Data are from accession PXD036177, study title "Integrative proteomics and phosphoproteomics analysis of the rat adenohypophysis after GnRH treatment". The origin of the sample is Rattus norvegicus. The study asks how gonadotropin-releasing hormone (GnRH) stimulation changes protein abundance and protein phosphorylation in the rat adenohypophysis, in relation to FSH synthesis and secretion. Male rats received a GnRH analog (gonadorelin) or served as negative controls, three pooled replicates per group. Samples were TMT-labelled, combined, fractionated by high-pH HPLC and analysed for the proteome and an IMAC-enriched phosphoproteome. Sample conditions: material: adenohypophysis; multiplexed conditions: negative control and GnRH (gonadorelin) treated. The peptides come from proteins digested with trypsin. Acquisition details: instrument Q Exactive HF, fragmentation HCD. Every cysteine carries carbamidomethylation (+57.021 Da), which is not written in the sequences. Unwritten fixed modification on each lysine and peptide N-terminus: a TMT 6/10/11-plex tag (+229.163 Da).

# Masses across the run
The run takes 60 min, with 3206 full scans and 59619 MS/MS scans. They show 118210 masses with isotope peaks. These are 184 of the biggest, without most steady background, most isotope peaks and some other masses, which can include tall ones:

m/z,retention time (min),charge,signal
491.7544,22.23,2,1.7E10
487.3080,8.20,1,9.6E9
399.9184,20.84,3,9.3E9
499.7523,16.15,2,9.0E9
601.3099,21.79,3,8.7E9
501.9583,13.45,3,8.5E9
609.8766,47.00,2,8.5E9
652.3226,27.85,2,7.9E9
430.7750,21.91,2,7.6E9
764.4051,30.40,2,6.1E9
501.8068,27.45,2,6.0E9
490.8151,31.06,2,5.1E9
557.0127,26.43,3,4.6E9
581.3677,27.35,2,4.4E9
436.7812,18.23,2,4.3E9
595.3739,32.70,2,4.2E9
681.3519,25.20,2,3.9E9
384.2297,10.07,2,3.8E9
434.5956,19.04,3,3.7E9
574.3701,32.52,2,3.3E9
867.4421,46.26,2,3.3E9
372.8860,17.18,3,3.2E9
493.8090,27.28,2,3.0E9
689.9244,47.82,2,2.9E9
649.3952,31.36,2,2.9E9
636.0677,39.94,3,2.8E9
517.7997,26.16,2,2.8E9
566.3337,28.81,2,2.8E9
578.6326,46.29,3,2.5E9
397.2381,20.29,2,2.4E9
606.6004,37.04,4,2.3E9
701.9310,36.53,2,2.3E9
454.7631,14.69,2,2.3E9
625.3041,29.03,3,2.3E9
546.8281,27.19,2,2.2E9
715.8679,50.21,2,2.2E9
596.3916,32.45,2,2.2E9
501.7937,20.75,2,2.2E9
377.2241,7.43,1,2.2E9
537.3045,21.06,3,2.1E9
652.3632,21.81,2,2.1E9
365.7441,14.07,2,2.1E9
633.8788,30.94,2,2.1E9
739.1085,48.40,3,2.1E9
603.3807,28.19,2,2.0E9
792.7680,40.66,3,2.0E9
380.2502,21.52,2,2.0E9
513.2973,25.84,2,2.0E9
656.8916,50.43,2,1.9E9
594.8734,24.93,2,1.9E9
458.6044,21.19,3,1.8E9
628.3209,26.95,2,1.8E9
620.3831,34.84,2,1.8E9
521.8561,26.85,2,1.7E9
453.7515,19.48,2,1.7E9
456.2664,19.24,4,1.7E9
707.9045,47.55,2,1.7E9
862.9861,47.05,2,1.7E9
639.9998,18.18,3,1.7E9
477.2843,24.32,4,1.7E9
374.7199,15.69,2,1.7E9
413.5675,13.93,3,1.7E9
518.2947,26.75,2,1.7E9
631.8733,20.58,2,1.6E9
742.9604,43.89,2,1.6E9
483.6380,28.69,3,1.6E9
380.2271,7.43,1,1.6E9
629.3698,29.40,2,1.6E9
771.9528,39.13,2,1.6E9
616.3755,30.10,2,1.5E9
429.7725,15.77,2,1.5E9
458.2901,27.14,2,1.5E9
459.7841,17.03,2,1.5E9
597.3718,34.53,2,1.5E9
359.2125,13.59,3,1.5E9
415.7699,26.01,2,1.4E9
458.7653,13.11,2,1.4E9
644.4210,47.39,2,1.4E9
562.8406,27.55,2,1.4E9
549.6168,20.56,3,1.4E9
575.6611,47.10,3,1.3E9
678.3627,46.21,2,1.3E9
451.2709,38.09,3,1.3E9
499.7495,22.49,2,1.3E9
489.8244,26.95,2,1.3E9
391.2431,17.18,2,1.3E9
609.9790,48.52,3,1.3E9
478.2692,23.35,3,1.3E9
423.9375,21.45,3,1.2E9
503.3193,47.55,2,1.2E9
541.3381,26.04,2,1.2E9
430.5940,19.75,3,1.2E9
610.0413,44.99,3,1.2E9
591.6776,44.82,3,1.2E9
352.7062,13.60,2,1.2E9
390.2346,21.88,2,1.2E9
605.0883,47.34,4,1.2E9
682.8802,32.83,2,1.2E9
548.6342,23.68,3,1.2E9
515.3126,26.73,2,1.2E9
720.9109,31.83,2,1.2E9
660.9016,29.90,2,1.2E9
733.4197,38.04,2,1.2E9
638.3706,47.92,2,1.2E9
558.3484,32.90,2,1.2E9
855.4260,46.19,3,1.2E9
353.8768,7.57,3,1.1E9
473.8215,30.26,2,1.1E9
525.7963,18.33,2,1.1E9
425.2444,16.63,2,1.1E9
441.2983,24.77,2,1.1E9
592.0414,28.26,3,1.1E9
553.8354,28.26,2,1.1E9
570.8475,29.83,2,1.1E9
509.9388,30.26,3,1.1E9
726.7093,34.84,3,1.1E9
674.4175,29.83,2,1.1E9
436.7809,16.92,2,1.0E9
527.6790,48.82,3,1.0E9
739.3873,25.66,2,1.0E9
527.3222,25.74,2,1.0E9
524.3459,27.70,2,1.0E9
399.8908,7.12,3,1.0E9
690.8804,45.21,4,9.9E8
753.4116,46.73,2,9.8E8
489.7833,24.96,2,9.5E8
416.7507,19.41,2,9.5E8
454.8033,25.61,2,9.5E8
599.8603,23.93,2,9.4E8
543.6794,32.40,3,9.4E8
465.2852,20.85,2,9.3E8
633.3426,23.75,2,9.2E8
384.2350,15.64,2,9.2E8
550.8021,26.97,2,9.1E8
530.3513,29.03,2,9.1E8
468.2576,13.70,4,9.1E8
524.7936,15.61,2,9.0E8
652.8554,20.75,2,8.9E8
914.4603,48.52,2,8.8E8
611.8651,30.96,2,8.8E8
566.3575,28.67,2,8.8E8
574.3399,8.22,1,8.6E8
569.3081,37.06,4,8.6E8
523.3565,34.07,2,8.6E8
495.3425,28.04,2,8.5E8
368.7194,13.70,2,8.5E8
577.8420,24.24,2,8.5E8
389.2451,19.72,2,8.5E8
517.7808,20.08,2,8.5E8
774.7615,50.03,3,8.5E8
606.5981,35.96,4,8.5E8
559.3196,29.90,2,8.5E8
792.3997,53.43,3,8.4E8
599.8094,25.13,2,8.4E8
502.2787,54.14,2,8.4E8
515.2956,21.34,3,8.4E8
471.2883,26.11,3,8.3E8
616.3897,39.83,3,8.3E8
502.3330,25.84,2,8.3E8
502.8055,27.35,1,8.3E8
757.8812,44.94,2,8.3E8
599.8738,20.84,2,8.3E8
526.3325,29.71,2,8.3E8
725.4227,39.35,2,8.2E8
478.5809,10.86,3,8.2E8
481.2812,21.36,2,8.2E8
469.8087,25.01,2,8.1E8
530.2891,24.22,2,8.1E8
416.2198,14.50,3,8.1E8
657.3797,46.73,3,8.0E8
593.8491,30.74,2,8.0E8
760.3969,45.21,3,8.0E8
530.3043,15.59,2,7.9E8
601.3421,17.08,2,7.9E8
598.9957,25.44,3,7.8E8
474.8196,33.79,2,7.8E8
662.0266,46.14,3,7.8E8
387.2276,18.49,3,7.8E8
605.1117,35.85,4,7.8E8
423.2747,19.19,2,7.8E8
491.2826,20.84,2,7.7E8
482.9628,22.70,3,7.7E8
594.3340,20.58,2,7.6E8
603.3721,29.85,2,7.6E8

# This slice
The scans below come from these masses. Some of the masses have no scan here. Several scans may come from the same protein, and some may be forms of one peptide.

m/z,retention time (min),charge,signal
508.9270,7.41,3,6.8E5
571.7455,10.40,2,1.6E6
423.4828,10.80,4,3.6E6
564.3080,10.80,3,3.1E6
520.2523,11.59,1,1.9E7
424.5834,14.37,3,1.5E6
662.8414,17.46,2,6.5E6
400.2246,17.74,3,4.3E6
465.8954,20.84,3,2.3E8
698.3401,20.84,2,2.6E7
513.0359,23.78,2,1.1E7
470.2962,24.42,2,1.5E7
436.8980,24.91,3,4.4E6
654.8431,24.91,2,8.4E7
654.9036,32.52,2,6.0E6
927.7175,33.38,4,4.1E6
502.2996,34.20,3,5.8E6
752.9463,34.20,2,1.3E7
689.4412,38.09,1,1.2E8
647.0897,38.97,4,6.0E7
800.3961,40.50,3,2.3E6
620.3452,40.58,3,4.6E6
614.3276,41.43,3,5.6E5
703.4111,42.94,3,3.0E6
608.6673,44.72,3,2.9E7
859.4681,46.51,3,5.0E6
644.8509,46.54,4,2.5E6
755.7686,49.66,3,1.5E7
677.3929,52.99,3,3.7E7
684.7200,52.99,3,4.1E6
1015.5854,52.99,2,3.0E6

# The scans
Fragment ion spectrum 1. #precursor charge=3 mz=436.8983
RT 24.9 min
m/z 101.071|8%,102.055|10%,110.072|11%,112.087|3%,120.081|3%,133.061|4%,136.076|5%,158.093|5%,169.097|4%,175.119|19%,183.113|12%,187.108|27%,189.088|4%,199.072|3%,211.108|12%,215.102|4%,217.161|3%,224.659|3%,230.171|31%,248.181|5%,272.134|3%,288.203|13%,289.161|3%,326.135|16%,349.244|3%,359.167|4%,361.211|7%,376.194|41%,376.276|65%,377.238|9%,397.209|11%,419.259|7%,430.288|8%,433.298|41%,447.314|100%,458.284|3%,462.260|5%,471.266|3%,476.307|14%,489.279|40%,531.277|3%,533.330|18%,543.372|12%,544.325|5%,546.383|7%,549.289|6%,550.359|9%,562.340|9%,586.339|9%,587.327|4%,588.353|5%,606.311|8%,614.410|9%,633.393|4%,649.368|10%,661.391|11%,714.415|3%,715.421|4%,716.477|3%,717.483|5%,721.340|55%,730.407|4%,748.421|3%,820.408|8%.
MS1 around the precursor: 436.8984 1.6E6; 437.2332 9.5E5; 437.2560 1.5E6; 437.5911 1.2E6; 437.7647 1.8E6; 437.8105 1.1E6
Marked peaks:
* 721.340 = b5
* 376.194 = y3
* 489.279 = y4
* 230.171 = whole tag
* 175.119 = y1
* 606.311 = b4
* 820.408 = b6
* 361.211 = b1
* 549.289 = b3
* 462.260 = b2
* 158.093 = y1-NH3
* 359.167 = y3-NH3
* 272.134 = y2-NH3
* 531.277 = b3-H2O
* 289.161 = y2
* 471.266 = y4-H2O
* 112.087 = immonium R-NH3
Proposed peptide: MTSGDVLSNR, 99%

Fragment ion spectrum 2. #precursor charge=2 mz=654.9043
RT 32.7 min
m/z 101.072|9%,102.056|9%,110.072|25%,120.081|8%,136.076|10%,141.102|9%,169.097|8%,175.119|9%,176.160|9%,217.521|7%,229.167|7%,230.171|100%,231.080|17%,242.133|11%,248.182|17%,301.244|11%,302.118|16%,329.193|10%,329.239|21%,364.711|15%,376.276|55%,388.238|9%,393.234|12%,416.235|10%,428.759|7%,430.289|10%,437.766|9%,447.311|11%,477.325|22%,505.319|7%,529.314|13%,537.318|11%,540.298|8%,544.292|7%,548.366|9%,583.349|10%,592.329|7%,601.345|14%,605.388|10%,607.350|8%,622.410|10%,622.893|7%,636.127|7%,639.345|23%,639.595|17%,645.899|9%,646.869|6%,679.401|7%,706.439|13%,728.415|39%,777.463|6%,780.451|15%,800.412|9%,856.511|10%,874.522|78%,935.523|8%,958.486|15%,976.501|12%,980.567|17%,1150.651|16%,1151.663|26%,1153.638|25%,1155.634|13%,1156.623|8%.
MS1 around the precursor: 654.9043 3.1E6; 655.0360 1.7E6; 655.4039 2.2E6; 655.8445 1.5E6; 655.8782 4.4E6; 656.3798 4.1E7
Marked peaks:
* 230.171 = whole tag
* 376.276 = y1
* 329.239 = b1
* 980.567 = y7
* 780.451 = y5
* 301.244 = a1
* 447.311 = y2
* 430.289 = b2
* 548.366 = y3
* 645.899 = precursor-H2O²⁺
* 679.401 = y4
Proposed peptide: VTVTMTAK, 99%

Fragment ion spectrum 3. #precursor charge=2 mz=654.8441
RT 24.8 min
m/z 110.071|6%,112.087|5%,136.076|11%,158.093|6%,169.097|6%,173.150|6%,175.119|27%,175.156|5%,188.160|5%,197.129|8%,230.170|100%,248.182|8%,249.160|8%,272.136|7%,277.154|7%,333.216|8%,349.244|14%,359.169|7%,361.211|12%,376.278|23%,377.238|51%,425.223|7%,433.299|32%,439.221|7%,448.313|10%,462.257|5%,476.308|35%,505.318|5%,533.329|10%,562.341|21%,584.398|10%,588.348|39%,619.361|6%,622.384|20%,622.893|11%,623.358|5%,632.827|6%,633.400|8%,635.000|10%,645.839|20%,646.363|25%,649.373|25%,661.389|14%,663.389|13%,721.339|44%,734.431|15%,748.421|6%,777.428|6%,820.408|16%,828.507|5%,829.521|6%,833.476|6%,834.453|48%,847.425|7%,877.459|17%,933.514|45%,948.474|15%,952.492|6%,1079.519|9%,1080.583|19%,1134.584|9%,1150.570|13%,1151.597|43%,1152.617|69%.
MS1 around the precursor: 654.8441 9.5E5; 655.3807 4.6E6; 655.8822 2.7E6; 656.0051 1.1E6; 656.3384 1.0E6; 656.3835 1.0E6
Same neutral mass as scan 1, at another charge and at about the same time. Recurring here: scan 1's b1, b2, b5, b6 and y1.
Marked peaks:
* 230.170 = whole tag
* 721.339 = b5
* 588.348 = y5
* 175.119 = y1
* 645.839 = precursor-H2O²⁺
* 820.408 = b6
* 948.474 = y9
* 361.211 = b1
* 333.216 = a1
* 272.136 = y2-NH3
* 847.425 = y8
* 359.169 = y3-NH3
* 158.093 = y1-NH3
* 462.257 = b2
* 112.087 = immonium R-NH3
Proposed peptide: MTSGDVLSNR, 99%
Probable co-eluting peptide: FVGQSEGK, charge 2, m/z 655.38; its peaks: y1 376.278, y2 433.299, b2 476.308, b3 533.329, y3 562.341, y4 649.373, b4 661.389, b5 748.421, y5 777.428, y6 834.453, b6 877.459

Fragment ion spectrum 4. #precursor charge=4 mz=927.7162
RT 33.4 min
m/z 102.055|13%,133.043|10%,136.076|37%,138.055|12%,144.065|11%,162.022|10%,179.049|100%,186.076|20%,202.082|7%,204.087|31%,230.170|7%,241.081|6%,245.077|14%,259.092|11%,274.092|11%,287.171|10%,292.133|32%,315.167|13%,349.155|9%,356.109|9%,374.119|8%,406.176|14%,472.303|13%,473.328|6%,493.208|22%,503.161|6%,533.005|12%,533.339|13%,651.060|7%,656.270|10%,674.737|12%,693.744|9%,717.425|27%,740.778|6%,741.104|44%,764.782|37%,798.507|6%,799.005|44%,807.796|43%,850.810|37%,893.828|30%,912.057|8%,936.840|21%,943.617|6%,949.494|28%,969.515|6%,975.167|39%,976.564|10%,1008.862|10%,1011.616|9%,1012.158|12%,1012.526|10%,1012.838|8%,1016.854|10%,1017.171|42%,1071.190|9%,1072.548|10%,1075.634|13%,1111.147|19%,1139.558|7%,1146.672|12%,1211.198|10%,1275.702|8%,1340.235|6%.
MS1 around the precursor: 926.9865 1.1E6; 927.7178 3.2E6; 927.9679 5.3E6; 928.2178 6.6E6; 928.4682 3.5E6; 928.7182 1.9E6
Marked peaks:
* 179.049 = y1
* 799.005 = b9²⁺
* 741.104 = b17³⁺
* 807.796 = b19³⁺
* 764.782 = b18³⁺
* 136.076 = immonium Y
* 850.810 = b20³⁺
* 292.133 = y2
* 893.828 = b21³⁺
* 717.425 = b16³⁺
* 493.208 = y5
* 936.840 = b22³⁺
* 1111.147 = b17²⁺
* 245.077 = ED internal
* 406.176 = y4
* 472.303 = b5²⁺
* 1075.634 = b16²⁺
* 533.339 = b9³⁺ M+1
* 102.055 = immonium E
* 315.167 = SGGL internal
* 533.005 = b9³⁺
* 674.737 = b14³⁺
* 1146.672 = b18²⁺
* 259.092 = EE internal
* 1211.198 = b19²⁺
* 656.270 = y6
* 133.043 = immonium C(cam)
* 1072.548 = b25³⁺
* 349.155 = y3
* 356.109 = EED-H2O internal
* 693.744 = b15³⁺
* 374.119 = EED internal
* 912.057 = b11²⁺
* 1275.702 = b20²⁺
* 202.082 = SGG internal
* 230.170 = whole tag
* 651.060 = b13³⁺
* 1340.235 = b21²⁺
* 503.161 = EEED internal
* 241.081 = EE-H2O internal
Proposed peptide: KSPATPQAKPEGAAGAAAEEEEDEYSGGLC, 99%

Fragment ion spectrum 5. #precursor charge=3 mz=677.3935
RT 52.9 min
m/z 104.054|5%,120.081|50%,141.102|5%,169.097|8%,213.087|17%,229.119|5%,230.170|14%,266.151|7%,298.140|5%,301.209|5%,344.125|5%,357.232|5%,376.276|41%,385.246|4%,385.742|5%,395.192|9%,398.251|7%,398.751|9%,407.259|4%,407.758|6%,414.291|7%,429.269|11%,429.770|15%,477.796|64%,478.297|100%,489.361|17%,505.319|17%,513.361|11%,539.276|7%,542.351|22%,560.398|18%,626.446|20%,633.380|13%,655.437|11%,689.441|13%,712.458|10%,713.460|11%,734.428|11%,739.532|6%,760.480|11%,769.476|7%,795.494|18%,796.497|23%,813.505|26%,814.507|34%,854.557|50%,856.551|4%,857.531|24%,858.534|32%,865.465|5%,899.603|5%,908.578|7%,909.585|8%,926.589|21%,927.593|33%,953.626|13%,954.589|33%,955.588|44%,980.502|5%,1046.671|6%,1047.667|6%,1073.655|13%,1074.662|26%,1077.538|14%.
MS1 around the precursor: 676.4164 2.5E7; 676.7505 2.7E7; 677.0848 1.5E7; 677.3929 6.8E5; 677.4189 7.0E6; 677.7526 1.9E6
Marked peaks:
* 854.557 = b6
* 376.276 = y1
* 626.446 = b4
* 505.319 = y2
* 230.170 = whole tag
* 1077.538 = y7
* 953.626 = b7
* 633.380 = y3
* 734.428 = y4
* 513.361 = b3
* 539.276 = y7²⁺
* 739.532 = b5
* 865.465 = y5
* 104.054 = immonium M
* 980.502 = y6
* 344.125 = PDM internal
Proposed peptide: VLALLDVPDMTQEK, 99%
Probable co-eluting peptide: ALQLGTLFPPAEALK, charge 3, m/z 676.42; its peaks: b2 414.291, y2 489.361, b3 542.351, y3 560.398, b4 655.437, y4 689.441, b5 712.458, y5 760.480, b6 813.505, y6 857.531, b7 926.589, y7 954.589, b8 1073.655

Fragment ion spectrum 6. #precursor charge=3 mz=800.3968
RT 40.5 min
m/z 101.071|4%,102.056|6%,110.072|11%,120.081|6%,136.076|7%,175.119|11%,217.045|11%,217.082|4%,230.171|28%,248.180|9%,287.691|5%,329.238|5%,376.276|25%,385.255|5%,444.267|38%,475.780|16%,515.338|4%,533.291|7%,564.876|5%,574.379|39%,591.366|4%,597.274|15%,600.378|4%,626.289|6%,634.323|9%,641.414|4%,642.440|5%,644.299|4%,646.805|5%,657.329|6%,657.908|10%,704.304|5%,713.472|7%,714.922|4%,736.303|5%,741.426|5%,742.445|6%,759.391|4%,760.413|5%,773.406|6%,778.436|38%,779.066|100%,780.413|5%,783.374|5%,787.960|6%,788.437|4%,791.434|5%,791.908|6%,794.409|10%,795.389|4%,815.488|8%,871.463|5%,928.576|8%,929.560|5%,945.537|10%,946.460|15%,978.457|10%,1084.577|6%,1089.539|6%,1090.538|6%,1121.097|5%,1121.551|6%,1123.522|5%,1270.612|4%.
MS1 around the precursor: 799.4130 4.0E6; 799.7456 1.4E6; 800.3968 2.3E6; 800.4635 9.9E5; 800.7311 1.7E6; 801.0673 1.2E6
Marked peaks:
* 779.066 = precursor-CH4SO³⁺
* 574.379 = y3
* 444.267 = b2
* 230.171 = whole tag
* 376.276 = y1
* 946.460 = y16-CH4SO²⁺
* 978.457 = y16²⁺
* 634.323 = y10²⁺
* 928.576 = y7
* 533.291 = y8²⁺
* 102.056 = immonium E
* 329.238 = b1
* 287.691 = y3²⁺
* 741.426 = b5
Proposed peptide: VDPSLM[+15.9949]EDSDDGPSLPTK with a sodium ion in place of a proton (+21.982 Da) (unlocalised), 40%; alternatively other, 60%

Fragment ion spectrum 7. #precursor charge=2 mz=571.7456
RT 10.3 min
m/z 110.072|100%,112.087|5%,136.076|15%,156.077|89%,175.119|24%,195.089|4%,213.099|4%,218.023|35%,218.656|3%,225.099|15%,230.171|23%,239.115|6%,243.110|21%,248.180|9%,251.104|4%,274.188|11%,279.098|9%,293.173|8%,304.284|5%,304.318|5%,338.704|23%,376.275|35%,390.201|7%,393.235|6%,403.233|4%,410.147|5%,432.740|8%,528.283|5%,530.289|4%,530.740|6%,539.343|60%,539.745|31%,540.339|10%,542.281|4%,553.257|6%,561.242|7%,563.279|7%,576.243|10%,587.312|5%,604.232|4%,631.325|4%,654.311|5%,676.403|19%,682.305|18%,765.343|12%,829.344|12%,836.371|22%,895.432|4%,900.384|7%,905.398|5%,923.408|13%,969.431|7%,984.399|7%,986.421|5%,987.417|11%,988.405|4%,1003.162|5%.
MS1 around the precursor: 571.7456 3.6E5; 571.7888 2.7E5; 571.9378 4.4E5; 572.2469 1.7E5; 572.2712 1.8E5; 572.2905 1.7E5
Marked peaks:
* 110.072 = immonium H
* 156.077 = y1
* 539.745 = precursor-CH4SO²⁺
* 230.171 = whole tag
* 243.110 = y2
* 682.305 = b3
* 136.076 = immonium Y
* 225.099 = y2-H2O
* 829.344 = b4
* 765.343 = b4-CH4SO
* 987.417 = b6
* 390.201 = b1
* 900.384 = b5
* 553.257 = b2
* 654.311 = a3
Proposed peptide: CYEM[+15.9949]ASH, 99%

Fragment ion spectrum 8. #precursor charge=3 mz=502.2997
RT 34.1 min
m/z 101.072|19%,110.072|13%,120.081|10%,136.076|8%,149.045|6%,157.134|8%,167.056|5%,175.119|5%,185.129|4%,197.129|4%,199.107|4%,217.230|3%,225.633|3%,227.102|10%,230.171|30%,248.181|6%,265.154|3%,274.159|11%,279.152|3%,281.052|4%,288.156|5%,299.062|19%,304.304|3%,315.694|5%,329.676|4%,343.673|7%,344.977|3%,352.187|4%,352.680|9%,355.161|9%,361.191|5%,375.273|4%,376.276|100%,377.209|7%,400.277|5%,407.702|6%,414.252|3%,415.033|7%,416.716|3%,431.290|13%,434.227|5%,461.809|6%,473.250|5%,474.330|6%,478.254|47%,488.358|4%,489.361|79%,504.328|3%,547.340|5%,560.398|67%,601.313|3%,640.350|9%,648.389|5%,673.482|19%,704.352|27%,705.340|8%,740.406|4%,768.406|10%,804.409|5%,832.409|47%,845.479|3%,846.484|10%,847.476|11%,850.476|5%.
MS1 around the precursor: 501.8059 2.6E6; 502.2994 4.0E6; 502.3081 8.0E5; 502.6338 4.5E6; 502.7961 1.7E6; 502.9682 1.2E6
Marked peaks:
* 376.276 = y1
* 489.361 = y2
* 560.398 = y3
* 832.409 = b5
* 478.254 = b2
* 230.171 = whole tag
* 704.352 = b4
* 673.482 = y4
* 101.072 = immonium Q
* 768.406 = b5-CH4SO
* 227.102 = PE internal
* 640.350 = b4-CH4SO
* 355.161 = PEQ internal
* 157.134 = LA-CO internal
* 377.209 = b1
* 804.409 = a5
* 199.107 = TP internal
* 185.129 = LA internal
Proposed peptide: M[+15.9949]TPEQLAIK, 99%

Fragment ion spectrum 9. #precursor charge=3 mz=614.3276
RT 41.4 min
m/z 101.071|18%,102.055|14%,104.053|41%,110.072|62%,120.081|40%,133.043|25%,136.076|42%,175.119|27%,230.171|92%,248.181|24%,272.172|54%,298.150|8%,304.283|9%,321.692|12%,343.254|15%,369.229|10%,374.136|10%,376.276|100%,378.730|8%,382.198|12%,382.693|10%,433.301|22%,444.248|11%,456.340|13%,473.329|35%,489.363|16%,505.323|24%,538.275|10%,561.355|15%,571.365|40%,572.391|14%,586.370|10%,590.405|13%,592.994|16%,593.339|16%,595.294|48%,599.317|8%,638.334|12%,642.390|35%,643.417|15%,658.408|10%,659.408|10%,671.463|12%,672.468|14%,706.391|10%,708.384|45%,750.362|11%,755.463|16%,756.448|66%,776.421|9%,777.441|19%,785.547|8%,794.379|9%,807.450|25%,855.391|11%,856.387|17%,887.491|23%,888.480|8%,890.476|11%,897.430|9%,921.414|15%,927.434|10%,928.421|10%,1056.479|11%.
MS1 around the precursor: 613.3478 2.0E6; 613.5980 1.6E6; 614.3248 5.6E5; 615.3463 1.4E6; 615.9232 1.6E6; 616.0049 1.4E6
Marked peaks:
* 230.171 = whole tag
* 756.448 = b5
* 110.072 = immonium H
* 272.172 = y2
* 595.294 = y5
* 708.384 = y6
* 104.053 = immonium M
* 571.365 = b3
* 642.390 = b4
* 175.119 = y1
* 807.450 = y7
* 887.491 = b6
* 592.994 = precursor-CH4SO³⁺
* 343.254 = b1
* 102.055 = immonium E
* 456.340 = b2
* 538.275 = y4
* 298.150 = y5²⁺
Proposed peptide: LIN[+0.9840]ANMM[+15.9949]VLGHEPR, 98%

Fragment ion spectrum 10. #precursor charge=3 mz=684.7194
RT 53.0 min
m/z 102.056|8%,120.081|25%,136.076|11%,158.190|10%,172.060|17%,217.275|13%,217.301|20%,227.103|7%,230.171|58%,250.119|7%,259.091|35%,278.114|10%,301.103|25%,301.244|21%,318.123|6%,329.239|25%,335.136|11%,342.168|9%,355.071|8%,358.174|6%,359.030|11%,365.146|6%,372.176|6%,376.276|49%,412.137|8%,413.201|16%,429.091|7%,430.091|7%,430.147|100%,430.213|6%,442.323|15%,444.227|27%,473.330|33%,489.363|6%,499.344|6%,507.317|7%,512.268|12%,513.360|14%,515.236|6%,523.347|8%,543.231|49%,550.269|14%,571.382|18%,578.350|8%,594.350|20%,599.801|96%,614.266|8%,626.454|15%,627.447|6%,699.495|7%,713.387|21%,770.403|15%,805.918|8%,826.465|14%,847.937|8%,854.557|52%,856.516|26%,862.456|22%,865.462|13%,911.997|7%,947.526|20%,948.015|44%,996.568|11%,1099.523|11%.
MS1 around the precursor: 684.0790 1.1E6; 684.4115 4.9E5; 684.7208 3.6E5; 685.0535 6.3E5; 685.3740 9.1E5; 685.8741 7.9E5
Compared with scan 5, the neutral mass is about 21.98 Da heavier. Recurring here: scan 5's b3, b6, y1 and y5. Moved by the same mass, divided by the ion's charge: scan 5's y7 to 1099.523, y7²⁺ to 550.269.
Marked peaks:
* 599.801 = y8²⁺
* 230.171 = whole tag
* 854.557 = b6
* 376.276 = y1
* 329.239 = b1
* 862.456 = y13²⁺
* 301.244 = a1
* 442.323 = b2
* 770.403 = y11²⁺
* 513.360 = b3
* 550.269 = y7²⁺
* 865.462 = y5
* 1099.523 = y7
* 102.056 = immonium E
* 805.918 = y12²⁺
Proposed peptide: VLALLDVPDMTQEK and a sodium ion in place of a proton (+21.982 Da), position not fixed by the fragments, 90%

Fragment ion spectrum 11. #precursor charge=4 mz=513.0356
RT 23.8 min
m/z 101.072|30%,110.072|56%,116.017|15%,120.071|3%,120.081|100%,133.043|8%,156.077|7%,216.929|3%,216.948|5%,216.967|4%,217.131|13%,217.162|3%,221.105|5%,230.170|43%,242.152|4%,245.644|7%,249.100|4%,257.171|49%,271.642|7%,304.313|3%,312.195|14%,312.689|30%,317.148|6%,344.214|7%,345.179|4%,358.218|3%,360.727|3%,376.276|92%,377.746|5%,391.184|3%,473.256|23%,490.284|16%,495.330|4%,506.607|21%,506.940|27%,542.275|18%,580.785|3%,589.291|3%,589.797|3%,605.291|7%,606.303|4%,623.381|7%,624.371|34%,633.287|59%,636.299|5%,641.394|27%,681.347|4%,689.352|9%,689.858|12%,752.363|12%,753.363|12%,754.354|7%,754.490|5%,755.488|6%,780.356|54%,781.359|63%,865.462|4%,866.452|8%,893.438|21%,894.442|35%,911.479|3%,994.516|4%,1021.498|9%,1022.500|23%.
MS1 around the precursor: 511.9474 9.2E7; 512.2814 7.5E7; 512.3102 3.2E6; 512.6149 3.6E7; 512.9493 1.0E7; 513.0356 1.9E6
Marked peaks: no ion series assigned
Proposed peptide: none found

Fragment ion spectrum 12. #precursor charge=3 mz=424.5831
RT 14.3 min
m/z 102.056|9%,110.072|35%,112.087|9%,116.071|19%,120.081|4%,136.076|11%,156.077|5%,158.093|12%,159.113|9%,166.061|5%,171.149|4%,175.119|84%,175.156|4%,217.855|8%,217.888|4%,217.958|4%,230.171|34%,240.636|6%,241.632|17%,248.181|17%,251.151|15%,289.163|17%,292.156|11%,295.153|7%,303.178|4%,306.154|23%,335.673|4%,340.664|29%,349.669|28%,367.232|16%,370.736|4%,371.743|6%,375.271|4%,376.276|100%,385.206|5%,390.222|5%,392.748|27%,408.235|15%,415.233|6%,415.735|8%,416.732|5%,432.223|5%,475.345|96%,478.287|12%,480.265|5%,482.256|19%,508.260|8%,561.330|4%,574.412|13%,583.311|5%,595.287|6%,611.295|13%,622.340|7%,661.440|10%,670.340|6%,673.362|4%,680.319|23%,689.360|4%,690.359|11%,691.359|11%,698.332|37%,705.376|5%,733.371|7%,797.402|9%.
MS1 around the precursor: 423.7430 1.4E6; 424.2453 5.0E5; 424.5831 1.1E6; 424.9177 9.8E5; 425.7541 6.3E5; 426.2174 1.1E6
Marked peaks:
* 376.276 = y1
* 475.345 = y2
* 698.332 = b4
* 110.072 = immonium H
* 230.171 = whole tag
* 340.664 = b4-H2O²⁺
* 349.669 = b4²⁺
* 680.319 = b4-H2O
* 306.154 = b3²⁺
* 482.256 = b2
* 241.632 = b2²⁺
* 367.232 = b1
* 574.412 = y3
* 611.295 = b3
* 661.440 = y4
* 102.056 = immonium E
* 797.402 = b5
* 670.340 = a4
* 583.311 = a3
Proposed peptide: HN[+0.9840]ESVVK, 98%

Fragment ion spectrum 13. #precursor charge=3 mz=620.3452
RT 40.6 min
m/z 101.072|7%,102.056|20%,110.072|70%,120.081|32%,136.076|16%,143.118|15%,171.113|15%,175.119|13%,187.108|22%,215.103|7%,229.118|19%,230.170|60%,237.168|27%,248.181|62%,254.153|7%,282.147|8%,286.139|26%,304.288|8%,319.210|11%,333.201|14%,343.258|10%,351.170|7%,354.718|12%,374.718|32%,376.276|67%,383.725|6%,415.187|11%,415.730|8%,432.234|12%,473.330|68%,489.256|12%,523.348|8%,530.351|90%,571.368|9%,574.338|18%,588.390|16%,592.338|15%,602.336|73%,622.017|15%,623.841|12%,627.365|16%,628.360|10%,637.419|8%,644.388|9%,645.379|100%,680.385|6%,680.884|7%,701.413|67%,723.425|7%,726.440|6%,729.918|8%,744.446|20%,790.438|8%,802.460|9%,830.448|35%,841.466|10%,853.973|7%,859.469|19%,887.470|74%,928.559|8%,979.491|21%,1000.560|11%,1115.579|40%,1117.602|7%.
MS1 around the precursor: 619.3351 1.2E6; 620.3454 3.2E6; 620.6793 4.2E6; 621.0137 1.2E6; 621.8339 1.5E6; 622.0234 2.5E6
Marked peaks:
* 645.379 = y4
* 530.351 = y3
* 887.470 = b7
* 602.336 = b4
* 473.330 = y2
* 701.413 = b5
* 376.276 = y1
* 230.170 = whole tag
* 1115.579 = b9
* 830.448 = b6
* 237.168 = y2²⁺
* 286.139 = DGI internal
* 187.108 = DV-CO internal
* 744.446 = y5
* 102.056 = immonium E
* 229.118 = VE internal
* 859.469 = y6
* 574.338 = a4
* 627.365 = y4-H2O
* 143.118 = GI-CO internal
* 171.113 = GI internal
* 432.234 = b2
* 489.256 = b3
* 1000.560 = b8
* 628.360 = y4-NH3
* 841.466 = y6-H2O
* 215.103 = DV internal
Proposed peptide: SDGIVEGIDVN[+0.9840]GPK, 99%

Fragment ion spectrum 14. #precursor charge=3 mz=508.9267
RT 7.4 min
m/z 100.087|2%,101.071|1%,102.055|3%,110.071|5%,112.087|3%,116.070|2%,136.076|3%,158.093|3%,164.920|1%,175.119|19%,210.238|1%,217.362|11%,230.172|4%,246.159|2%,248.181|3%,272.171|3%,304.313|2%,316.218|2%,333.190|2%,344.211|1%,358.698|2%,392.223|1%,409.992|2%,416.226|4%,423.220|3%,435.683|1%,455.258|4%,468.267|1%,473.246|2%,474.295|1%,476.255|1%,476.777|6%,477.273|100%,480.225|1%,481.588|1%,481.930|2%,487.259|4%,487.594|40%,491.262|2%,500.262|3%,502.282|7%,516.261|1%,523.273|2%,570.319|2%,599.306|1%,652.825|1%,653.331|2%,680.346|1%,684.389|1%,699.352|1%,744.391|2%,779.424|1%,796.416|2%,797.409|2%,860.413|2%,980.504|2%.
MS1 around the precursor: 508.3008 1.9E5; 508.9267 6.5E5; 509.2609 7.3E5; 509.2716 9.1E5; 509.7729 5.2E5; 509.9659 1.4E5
Marked peaks:
* 487.594 = precursor-CH4SO³⁺
* 175.119 = y1
* 230.172 = whole tag
* 416.226 = y4-CH4SO
* 102.055 = immonium E
* 158.093 = y1-NH3
* 423.220 = b5²⁺
* 112.087 = immonium R-NH3
* 358.698 = b4²⁺
* 523.273 = b7²⁺
* 333.190 = y3
* 570.319 = b3-NH3
* 246.159 = y2
* 699.352 = b4-NH3
* 680.346 = y6
* 480.225 = y4
Proposed peptide: RSNEETVM[+15.9949]SAR, 90%

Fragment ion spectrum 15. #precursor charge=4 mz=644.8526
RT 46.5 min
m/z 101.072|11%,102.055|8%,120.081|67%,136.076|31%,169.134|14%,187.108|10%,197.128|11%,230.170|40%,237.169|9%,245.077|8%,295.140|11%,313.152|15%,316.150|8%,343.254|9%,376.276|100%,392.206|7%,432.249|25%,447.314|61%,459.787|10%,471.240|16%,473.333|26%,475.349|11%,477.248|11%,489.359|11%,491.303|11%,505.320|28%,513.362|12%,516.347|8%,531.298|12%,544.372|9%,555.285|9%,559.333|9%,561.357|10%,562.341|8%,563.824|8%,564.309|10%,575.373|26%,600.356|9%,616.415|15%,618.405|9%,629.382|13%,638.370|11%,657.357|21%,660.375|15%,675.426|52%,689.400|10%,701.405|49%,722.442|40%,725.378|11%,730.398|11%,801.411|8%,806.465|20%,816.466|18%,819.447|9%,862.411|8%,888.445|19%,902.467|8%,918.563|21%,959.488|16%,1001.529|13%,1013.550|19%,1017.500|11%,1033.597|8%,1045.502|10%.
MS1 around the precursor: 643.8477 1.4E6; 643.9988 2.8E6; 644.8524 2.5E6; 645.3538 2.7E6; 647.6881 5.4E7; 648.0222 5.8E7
Marked peaks:
* 376.276 = y1
* 120.081 = immonium F
* 447.314 = y2
* 230.170 = whole tag
* 722.442 = y4
* 575.373 = y3
* 432.249 = b2
* 918.563 = y6
* 657.357 = b4
* 959.488 = b8
* 313.152 = PQS internal
* 295.140 = PQS-H2O internal
* 101.072 = immonium Q
* 459.787 = y6²⁺
* 316.150 = SVE internal
* 102.055 = immonium E
* 801.411 = b6
* 902.467 = b7
* 1033.597 = y7
Proposed peptide: AMPQSGTGVSVEAVDPVFQAK, 99%

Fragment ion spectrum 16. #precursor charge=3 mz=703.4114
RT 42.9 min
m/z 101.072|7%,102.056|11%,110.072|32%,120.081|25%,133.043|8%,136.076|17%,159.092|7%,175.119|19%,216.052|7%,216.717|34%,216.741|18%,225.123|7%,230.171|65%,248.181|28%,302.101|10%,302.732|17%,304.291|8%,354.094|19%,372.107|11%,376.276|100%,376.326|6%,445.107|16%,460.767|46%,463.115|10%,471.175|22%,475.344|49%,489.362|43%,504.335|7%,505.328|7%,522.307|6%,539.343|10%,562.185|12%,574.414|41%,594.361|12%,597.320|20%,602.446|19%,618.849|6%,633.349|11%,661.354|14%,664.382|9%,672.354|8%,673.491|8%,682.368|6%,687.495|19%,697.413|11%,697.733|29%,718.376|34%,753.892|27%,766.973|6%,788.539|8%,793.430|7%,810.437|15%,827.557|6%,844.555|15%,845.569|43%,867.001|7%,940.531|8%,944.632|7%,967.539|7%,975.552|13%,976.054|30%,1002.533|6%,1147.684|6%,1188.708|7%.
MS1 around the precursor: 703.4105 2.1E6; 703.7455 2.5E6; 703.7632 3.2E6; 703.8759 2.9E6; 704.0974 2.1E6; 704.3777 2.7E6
Marked peaks:
* 376.276 = y1
* 230.171 = whole tag
* 460.767 = b3²⁺
* 489.362 = y2
* 718.376 = b8²⁺
* 697.733 = precursor-NH3³⁺
* 753.892 = b9²⁺
* 597.320 = b5²⁺
* 602.446 = y3
* 844.555 = y6
* 810.437 = b10²⁺
* 661.354 = b7²⁺
* 697.413 = precursor-H2O³⁺
* 133.043 = immonium C(cam)
* 1188.708 = y9
* 159.092 = immonium W
Proposed peptide: KW[+31.9898]DICAGNAILK, 90%

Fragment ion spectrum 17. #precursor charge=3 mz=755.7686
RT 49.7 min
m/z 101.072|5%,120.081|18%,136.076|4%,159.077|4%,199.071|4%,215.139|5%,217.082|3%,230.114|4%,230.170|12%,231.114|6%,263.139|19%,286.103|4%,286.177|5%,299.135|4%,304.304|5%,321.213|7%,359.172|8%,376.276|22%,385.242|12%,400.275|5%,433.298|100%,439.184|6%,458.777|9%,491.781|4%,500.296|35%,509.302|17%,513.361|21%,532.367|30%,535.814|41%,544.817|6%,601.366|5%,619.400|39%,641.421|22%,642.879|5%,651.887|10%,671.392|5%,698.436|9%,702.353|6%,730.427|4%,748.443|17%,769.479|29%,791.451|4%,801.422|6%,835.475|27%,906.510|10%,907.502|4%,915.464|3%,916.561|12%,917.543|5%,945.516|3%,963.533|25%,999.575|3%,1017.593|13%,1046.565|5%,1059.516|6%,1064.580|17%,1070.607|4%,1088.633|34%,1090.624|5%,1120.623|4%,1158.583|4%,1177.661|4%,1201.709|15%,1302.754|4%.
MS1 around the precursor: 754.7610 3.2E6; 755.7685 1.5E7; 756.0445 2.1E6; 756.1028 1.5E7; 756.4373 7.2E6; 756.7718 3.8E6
Marked peaks:
* 433.298 = y2
* 619.400 = y4
* 1088.633 = b8
* 532.367 = y3
* 769.479 = b5
* 835.475 = y6
* 963.533 = y8
* 641.421 = b4
* 376.276 = y1
* 513.361 = b3
* 120.081 = immonium F
* 748.443 = y5
* 1064.580 = y9
* 1201.709 = b9
* 1017.593 = b7
* 230.170 = whole tag
* 906.510 = y7
* 101.072 = immonium Q
* 400.275 = b2
* 215.139 = IT internal
* 1046.565 = y9-H2O
* 286.177 = TAI internal
* 1177.661 = y10
* 730.427 = y5-H2O
* 159.077 = TG internal
* 199.071 = SE-H2O internal
* 1302.754 = b10
* 230.114 = TGA internal
* 999.575 = b7-H2O
* 217.082 = SE internal
* 945.516 = y8-H2O
Proposed peptide: GLIQQFTAITGASESVGK, 99%

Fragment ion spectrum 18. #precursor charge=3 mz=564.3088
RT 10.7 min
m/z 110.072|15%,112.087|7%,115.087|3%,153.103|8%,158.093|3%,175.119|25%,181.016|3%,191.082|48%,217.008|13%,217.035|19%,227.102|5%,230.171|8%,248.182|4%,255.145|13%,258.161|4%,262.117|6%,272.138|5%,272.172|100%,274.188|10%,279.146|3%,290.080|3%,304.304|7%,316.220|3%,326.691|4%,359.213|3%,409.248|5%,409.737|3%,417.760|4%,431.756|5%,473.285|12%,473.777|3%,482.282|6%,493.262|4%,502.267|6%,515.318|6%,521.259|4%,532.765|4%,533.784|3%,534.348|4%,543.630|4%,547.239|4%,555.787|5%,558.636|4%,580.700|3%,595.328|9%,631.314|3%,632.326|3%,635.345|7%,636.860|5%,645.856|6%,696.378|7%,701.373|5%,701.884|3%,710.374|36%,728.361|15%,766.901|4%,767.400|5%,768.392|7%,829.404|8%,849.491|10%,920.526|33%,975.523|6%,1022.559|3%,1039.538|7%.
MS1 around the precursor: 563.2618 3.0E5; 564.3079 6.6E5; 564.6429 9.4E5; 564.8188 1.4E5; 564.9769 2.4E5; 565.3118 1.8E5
Marked peaks:
* 272.172 = y2
* 710.374 = b10²⁺
* 175.119 = y1
* 728.361 = y6
* 110.072 = immonium H
* 255.145 = y2-NH3
* 473.285 = b6-H2O²⁺
* 595.328 = b8²⁺
* 829.404 = y7
* 230.171 = whole tag
* 635.345 = b3-NH3
* 1039.538 = y9
* 112.087 = immonium R-NH3
* 502.267 = y4
* 482.282 = b6²⁺
* 645.856 = b9²⁺
* 515.318 = b2
* 431.756 = b5²⁺
* 409.248 = PLTP internal
* 701.373 = b10-H2O²⁺
* 227.102 = PE internal
* 636.860 = b9-H2O²⁺
* 326.691 = b3²⁺
* 558.636 = precursor-NH3³⁺
* 258.161 = b2²⁺
* 359.213 = b1
* 631.314 = y5
* 158.093 = y1-NH3
* 473.777 = b6-NH3²⁺
Proposed peptide: ERHPLTPETEPR, 99%

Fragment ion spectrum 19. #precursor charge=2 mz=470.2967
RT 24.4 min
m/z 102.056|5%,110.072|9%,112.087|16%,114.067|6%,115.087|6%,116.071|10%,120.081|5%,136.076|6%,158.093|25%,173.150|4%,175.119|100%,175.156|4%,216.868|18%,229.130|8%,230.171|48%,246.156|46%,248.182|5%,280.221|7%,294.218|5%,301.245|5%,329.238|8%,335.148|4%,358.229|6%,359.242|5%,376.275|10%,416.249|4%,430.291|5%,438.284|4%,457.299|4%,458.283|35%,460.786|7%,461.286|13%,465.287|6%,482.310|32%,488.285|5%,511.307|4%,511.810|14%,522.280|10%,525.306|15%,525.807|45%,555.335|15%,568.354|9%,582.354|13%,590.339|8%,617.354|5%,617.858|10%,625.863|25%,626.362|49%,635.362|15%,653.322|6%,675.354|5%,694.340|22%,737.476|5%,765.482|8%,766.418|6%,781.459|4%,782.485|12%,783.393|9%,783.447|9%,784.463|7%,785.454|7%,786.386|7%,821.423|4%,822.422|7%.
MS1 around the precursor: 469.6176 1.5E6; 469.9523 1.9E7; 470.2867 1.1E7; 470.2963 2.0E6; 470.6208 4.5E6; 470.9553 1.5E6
Marked peaks: no ion series assigned
Proposed peptide: not identified

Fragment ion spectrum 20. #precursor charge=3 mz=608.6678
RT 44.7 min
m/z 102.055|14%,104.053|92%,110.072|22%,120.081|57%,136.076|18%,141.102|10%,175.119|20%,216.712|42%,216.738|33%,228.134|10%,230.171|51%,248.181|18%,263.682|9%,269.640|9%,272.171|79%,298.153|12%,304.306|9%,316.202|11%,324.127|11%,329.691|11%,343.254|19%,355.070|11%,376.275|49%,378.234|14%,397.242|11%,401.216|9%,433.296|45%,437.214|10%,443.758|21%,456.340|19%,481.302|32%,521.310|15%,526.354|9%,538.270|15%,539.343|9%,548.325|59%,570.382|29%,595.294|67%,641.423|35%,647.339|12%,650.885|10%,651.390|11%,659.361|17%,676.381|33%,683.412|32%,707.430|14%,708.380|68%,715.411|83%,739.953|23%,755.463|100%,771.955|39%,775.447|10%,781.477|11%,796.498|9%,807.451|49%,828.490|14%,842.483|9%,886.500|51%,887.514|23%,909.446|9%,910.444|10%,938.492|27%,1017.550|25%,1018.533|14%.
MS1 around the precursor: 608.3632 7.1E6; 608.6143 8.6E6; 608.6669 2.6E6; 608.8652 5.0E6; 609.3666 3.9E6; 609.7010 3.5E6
Against scan 9, this peptide measures about 16.98 Da lighter. Shared peaks include that scan's b2, y1, y2, y4, y5, y5²⁺, y6 and y7.
Marked peaks:
* 755.463 = b5
* 104.053 = immonium M
* 272.171 = y2
* 708.380 = y6
* 595.294 = y5
* 886.500 = b6
* 230.171 = whole tag
* 807.451 = y7
* 641.423 = b4
* 570.382 = b3
* 938.492 = y8
* 1017.550 = b7
* 110.072 = immonium H
* 175.119 = y1
* 343.254 = b1
* 456.340 = b2
* 538.270 = y4
* 102.055 = immonium E
* 298.153 = y5²⁺
* 228.134 = IN internal
* 437.214 = LGHE internal
* 401.216 = y3
* 269.640 = y4²⁺
Proposed peptide: LINANMMVLGHEPR, 99%

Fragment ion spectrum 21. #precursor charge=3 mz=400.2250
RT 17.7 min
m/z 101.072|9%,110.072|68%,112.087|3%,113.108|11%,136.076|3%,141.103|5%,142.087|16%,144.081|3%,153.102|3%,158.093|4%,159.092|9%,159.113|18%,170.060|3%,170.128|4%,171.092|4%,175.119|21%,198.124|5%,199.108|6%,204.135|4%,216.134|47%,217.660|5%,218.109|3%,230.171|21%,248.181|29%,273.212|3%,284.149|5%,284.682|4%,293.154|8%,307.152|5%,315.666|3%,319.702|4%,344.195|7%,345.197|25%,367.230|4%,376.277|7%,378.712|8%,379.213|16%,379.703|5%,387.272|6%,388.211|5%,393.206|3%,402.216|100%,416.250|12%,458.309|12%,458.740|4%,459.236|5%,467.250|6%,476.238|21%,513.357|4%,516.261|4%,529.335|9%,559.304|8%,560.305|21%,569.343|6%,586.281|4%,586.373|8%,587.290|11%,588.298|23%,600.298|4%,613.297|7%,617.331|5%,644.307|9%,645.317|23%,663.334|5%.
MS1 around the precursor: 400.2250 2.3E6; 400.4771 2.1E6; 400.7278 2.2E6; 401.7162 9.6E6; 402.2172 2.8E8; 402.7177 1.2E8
Marked peaks:
* 110.072 = immonium H
* 476.238 = b2
* 230.171 = whole tag
* 175.119 = y1
* 458.309 = y4
* 101.072 = immonium Q
* 586.373 = y5
* 613.297 = b3
* 569.343 = y5-NH3
* 387.272 = y3
* 307.152 = b3²⁺
* 158.093 = y1-NH3
* 112.087 = immonium R-NH3
Proposed peptide: MN[+0.9840]HQALVR, 95%

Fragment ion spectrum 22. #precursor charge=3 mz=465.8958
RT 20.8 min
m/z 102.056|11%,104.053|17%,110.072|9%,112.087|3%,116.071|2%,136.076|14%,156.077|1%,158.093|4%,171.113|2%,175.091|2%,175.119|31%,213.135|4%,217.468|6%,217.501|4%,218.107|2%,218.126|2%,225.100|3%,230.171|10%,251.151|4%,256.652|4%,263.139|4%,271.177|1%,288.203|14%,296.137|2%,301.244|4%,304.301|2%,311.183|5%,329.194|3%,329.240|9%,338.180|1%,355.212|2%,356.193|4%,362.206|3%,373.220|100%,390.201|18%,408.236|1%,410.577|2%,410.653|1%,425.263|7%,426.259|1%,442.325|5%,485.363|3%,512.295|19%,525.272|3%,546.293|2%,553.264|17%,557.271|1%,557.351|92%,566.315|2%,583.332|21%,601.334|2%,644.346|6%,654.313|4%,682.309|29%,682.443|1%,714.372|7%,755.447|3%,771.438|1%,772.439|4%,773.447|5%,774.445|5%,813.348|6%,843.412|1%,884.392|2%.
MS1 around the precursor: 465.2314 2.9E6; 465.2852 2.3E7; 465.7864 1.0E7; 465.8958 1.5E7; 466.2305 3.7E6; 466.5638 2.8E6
Against scan 7, this peptide measures about 253.19 Da heavier. The peaks in common include that scan's b1, b2 and b3.
Marked peaks:
* 175.119 = y1
* 682.309 = b3
* 583.332 = y5
* 512.295 = y4
* 390.201 = b1
* 553.264 = b2
* 104.053 = immonium M
* 136.076 = immonium Y
* 288.203 = y2
* 102.056 = immonium E
* 230.171 = whole tag
* 110.072 = immonium H
* 714.372 = y6
* 425.263 = y3
* 813.348 = b4
* 158.093 = y1-NH3
* 654.313 = a3
* 256.652 = y4²⁺
* 251.151 = HL internal
* 213.135 = y3²⁺
* 225.100 = SH internal
* 525.272 = a2
* 362.206 = a1
* 112.087 = immonium R-NH3
* 884.392 = b5
* 296.137 = ASH internal
* 843.412 = y7
* 408.236 = y3-NH3
* 271.177 = y2-NH3
Proposed peptide: CYEMASHLR, 99%

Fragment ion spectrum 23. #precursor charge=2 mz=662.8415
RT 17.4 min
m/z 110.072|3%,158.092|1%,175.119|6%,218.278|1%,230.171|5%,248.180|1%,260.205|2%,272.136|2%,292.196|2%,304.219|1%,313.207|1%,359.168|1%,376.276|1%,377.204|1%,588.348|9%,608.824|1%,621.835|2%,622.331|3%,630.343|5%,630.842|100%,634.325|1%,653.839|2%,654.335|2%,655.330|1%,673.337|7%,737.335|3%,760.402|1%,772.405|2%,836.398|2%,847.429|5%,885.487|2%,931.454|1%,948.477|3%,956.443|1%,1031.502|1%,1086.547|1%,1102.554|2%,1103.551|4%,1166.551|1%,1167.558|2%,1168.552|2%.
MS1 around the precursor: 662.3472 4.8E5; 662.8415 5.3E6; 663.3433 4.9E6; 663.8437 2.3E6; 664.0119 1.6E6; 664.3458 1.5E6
Relative to scan 3, this peptide measures about 15.99 Da heavier. Recurring here: that scan's y1, y5, y8 and y9. Shifted by that mass: that scan's b1 to 377.204, b5 to 737.335, b6 to 836.398.
Marked peaks:
* 630.842 = precursor-CH4SO²⁺
* 588.348 = y5
* 673.337 = b5-CH4SO
* 175.119 = y1
* 230.171 = whole tag
* 847.429 = y8
* 737.335 = b5
* 948.477 = y9
* 654.335 = precursor-NH3²⁺
* 272.136 = y2-NH3
* 885.487 = b7-CH4SO
* 772.405 = b6-CH4SO
* 653.839 = precursor-H2O²⁺
* 836.398 = b6
* 760.402 = y7
* 377.204 = b1
* 931.454 = y9-NH3
* 359.168 = y3-NH3
* 158.092 = y1-NH3
Proposed peptide: M[+15.9949]TSGDVLSNR, 99%

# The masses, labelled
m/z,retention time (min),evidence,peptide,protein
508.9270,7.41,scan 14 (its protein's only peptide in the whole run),RSNEETVM[+15.9949]SAR,Nsrp1 (rests on one peptide)
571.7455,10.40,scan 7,CYEM[+15.9949]ASH,Pfn1
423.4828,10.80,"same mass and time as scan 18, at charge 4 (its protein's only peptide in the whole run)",ERHPLTPETEPR,Sts (rests on one peptide)
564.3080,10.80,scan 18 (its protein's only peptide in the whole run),ERHPLTPETEPR,Sts (rests on one peptide)
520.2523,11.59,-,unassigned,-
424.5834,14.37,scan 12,HN[+0.9840]ESVVK,Psmd14
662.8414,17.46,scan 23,M[+15.9949]TSGDVLSNR,Bpnt2
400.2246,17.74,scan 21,MN[+0.9840]HQALVR,Bpnt2
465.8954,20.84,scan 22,CYEMASHLR,Pfn1
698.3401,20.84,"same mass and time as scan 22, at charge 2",CYEMASHLR,Pfn1
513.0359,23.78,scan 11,unassigned,-
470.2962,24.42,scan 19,unassigned,-
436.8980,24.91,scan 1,MTSGDVLSNR,Bpnt2
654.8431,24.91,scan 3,MTSGDVLSNR,Bpnt2
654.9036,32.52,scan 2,VTVTMTAK,Pfn1
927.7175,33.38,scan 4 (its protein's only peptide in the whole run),KSPATPQAKPEGAAGAAAEEEEDEYSGGLC,Napg (rests on one peptide)
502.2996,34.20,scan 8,M[+15.9949]TPEQLAIK,Psmd14
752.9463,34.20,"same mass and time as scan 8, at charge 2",M[+15.9949]TPEQLAIK,Psmd14
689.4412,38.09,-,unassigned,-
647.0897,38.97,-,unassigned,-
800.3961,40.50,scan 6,VDPSLM[+15.9949]EDSDDGPSLPTK + a sodium ion in place of a proton (+21.982 Da) (site open) (only a guess),"Rer1, if the peptide is right"
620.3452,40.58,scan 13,SDGIVEGIDVN[+0.9840]GPK,Ubxn7
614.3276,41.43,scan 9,LIN[+0.9840]ANMM[+15.9949]VLGHEPR,Psmd14
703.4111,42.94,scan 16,KW[+31.9898]DICAGNAILK,Bpnt2
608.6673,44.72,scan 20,LINANMMVLGHEPR,Psmd14
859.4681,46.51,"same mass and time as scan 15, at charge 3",AMPQSGTGVSVEAVDPVFQAK,Psmd14
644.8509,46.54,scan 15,AMPQSGTGVSVEAVDPVFQAK,Psmd14
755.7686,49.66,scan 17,GLIQQFTAITGASESVGK,Ubxn7
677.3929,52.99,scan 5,VLALLDVPDMTQEK,Bpnt2
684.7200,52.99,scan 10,VLALLDVPDMTQEK + a sodium ion in place of a proton (+21.982 Da) (site open),Bpnt2
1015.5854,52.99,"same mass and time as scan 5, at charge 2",VLALLDVPDMTQEK,Bpnt2

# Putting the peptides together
- Scans 1, 3, 5, 10, 16, 21 and 23: 4 peptides of Golgi-resident adenosine 3',5'-bisphosphate 3'-phosphatase (Bpnt2, D4AD37). These scans cover residues 104-113, 271-284, 296-307 and 339-346 of its 356 residues.
- Scans 2, 7 and 22: 3 peptides of Profilin-1 (Pfn1, P62963). These scans cover residues 101-108 and 128-136 of its 140 residues.
- Scans 8, 9, 12, 15 and 20: 4 peptides of Proteasome (Prosome, macropain) 26S subunit, non-ATPase, 14 (Psmd14, A0A0G2JZJ1). These scans cover residues 74-94, 162-175, 240-246 and 265-273 of its 310 residues.
- Scans 13 and 17: 2 peptides of UBX domain-containing protein 7 (Ubxn7, A6IRS3). These scans cover residues 16-33 and 400-413 of its 490 residues.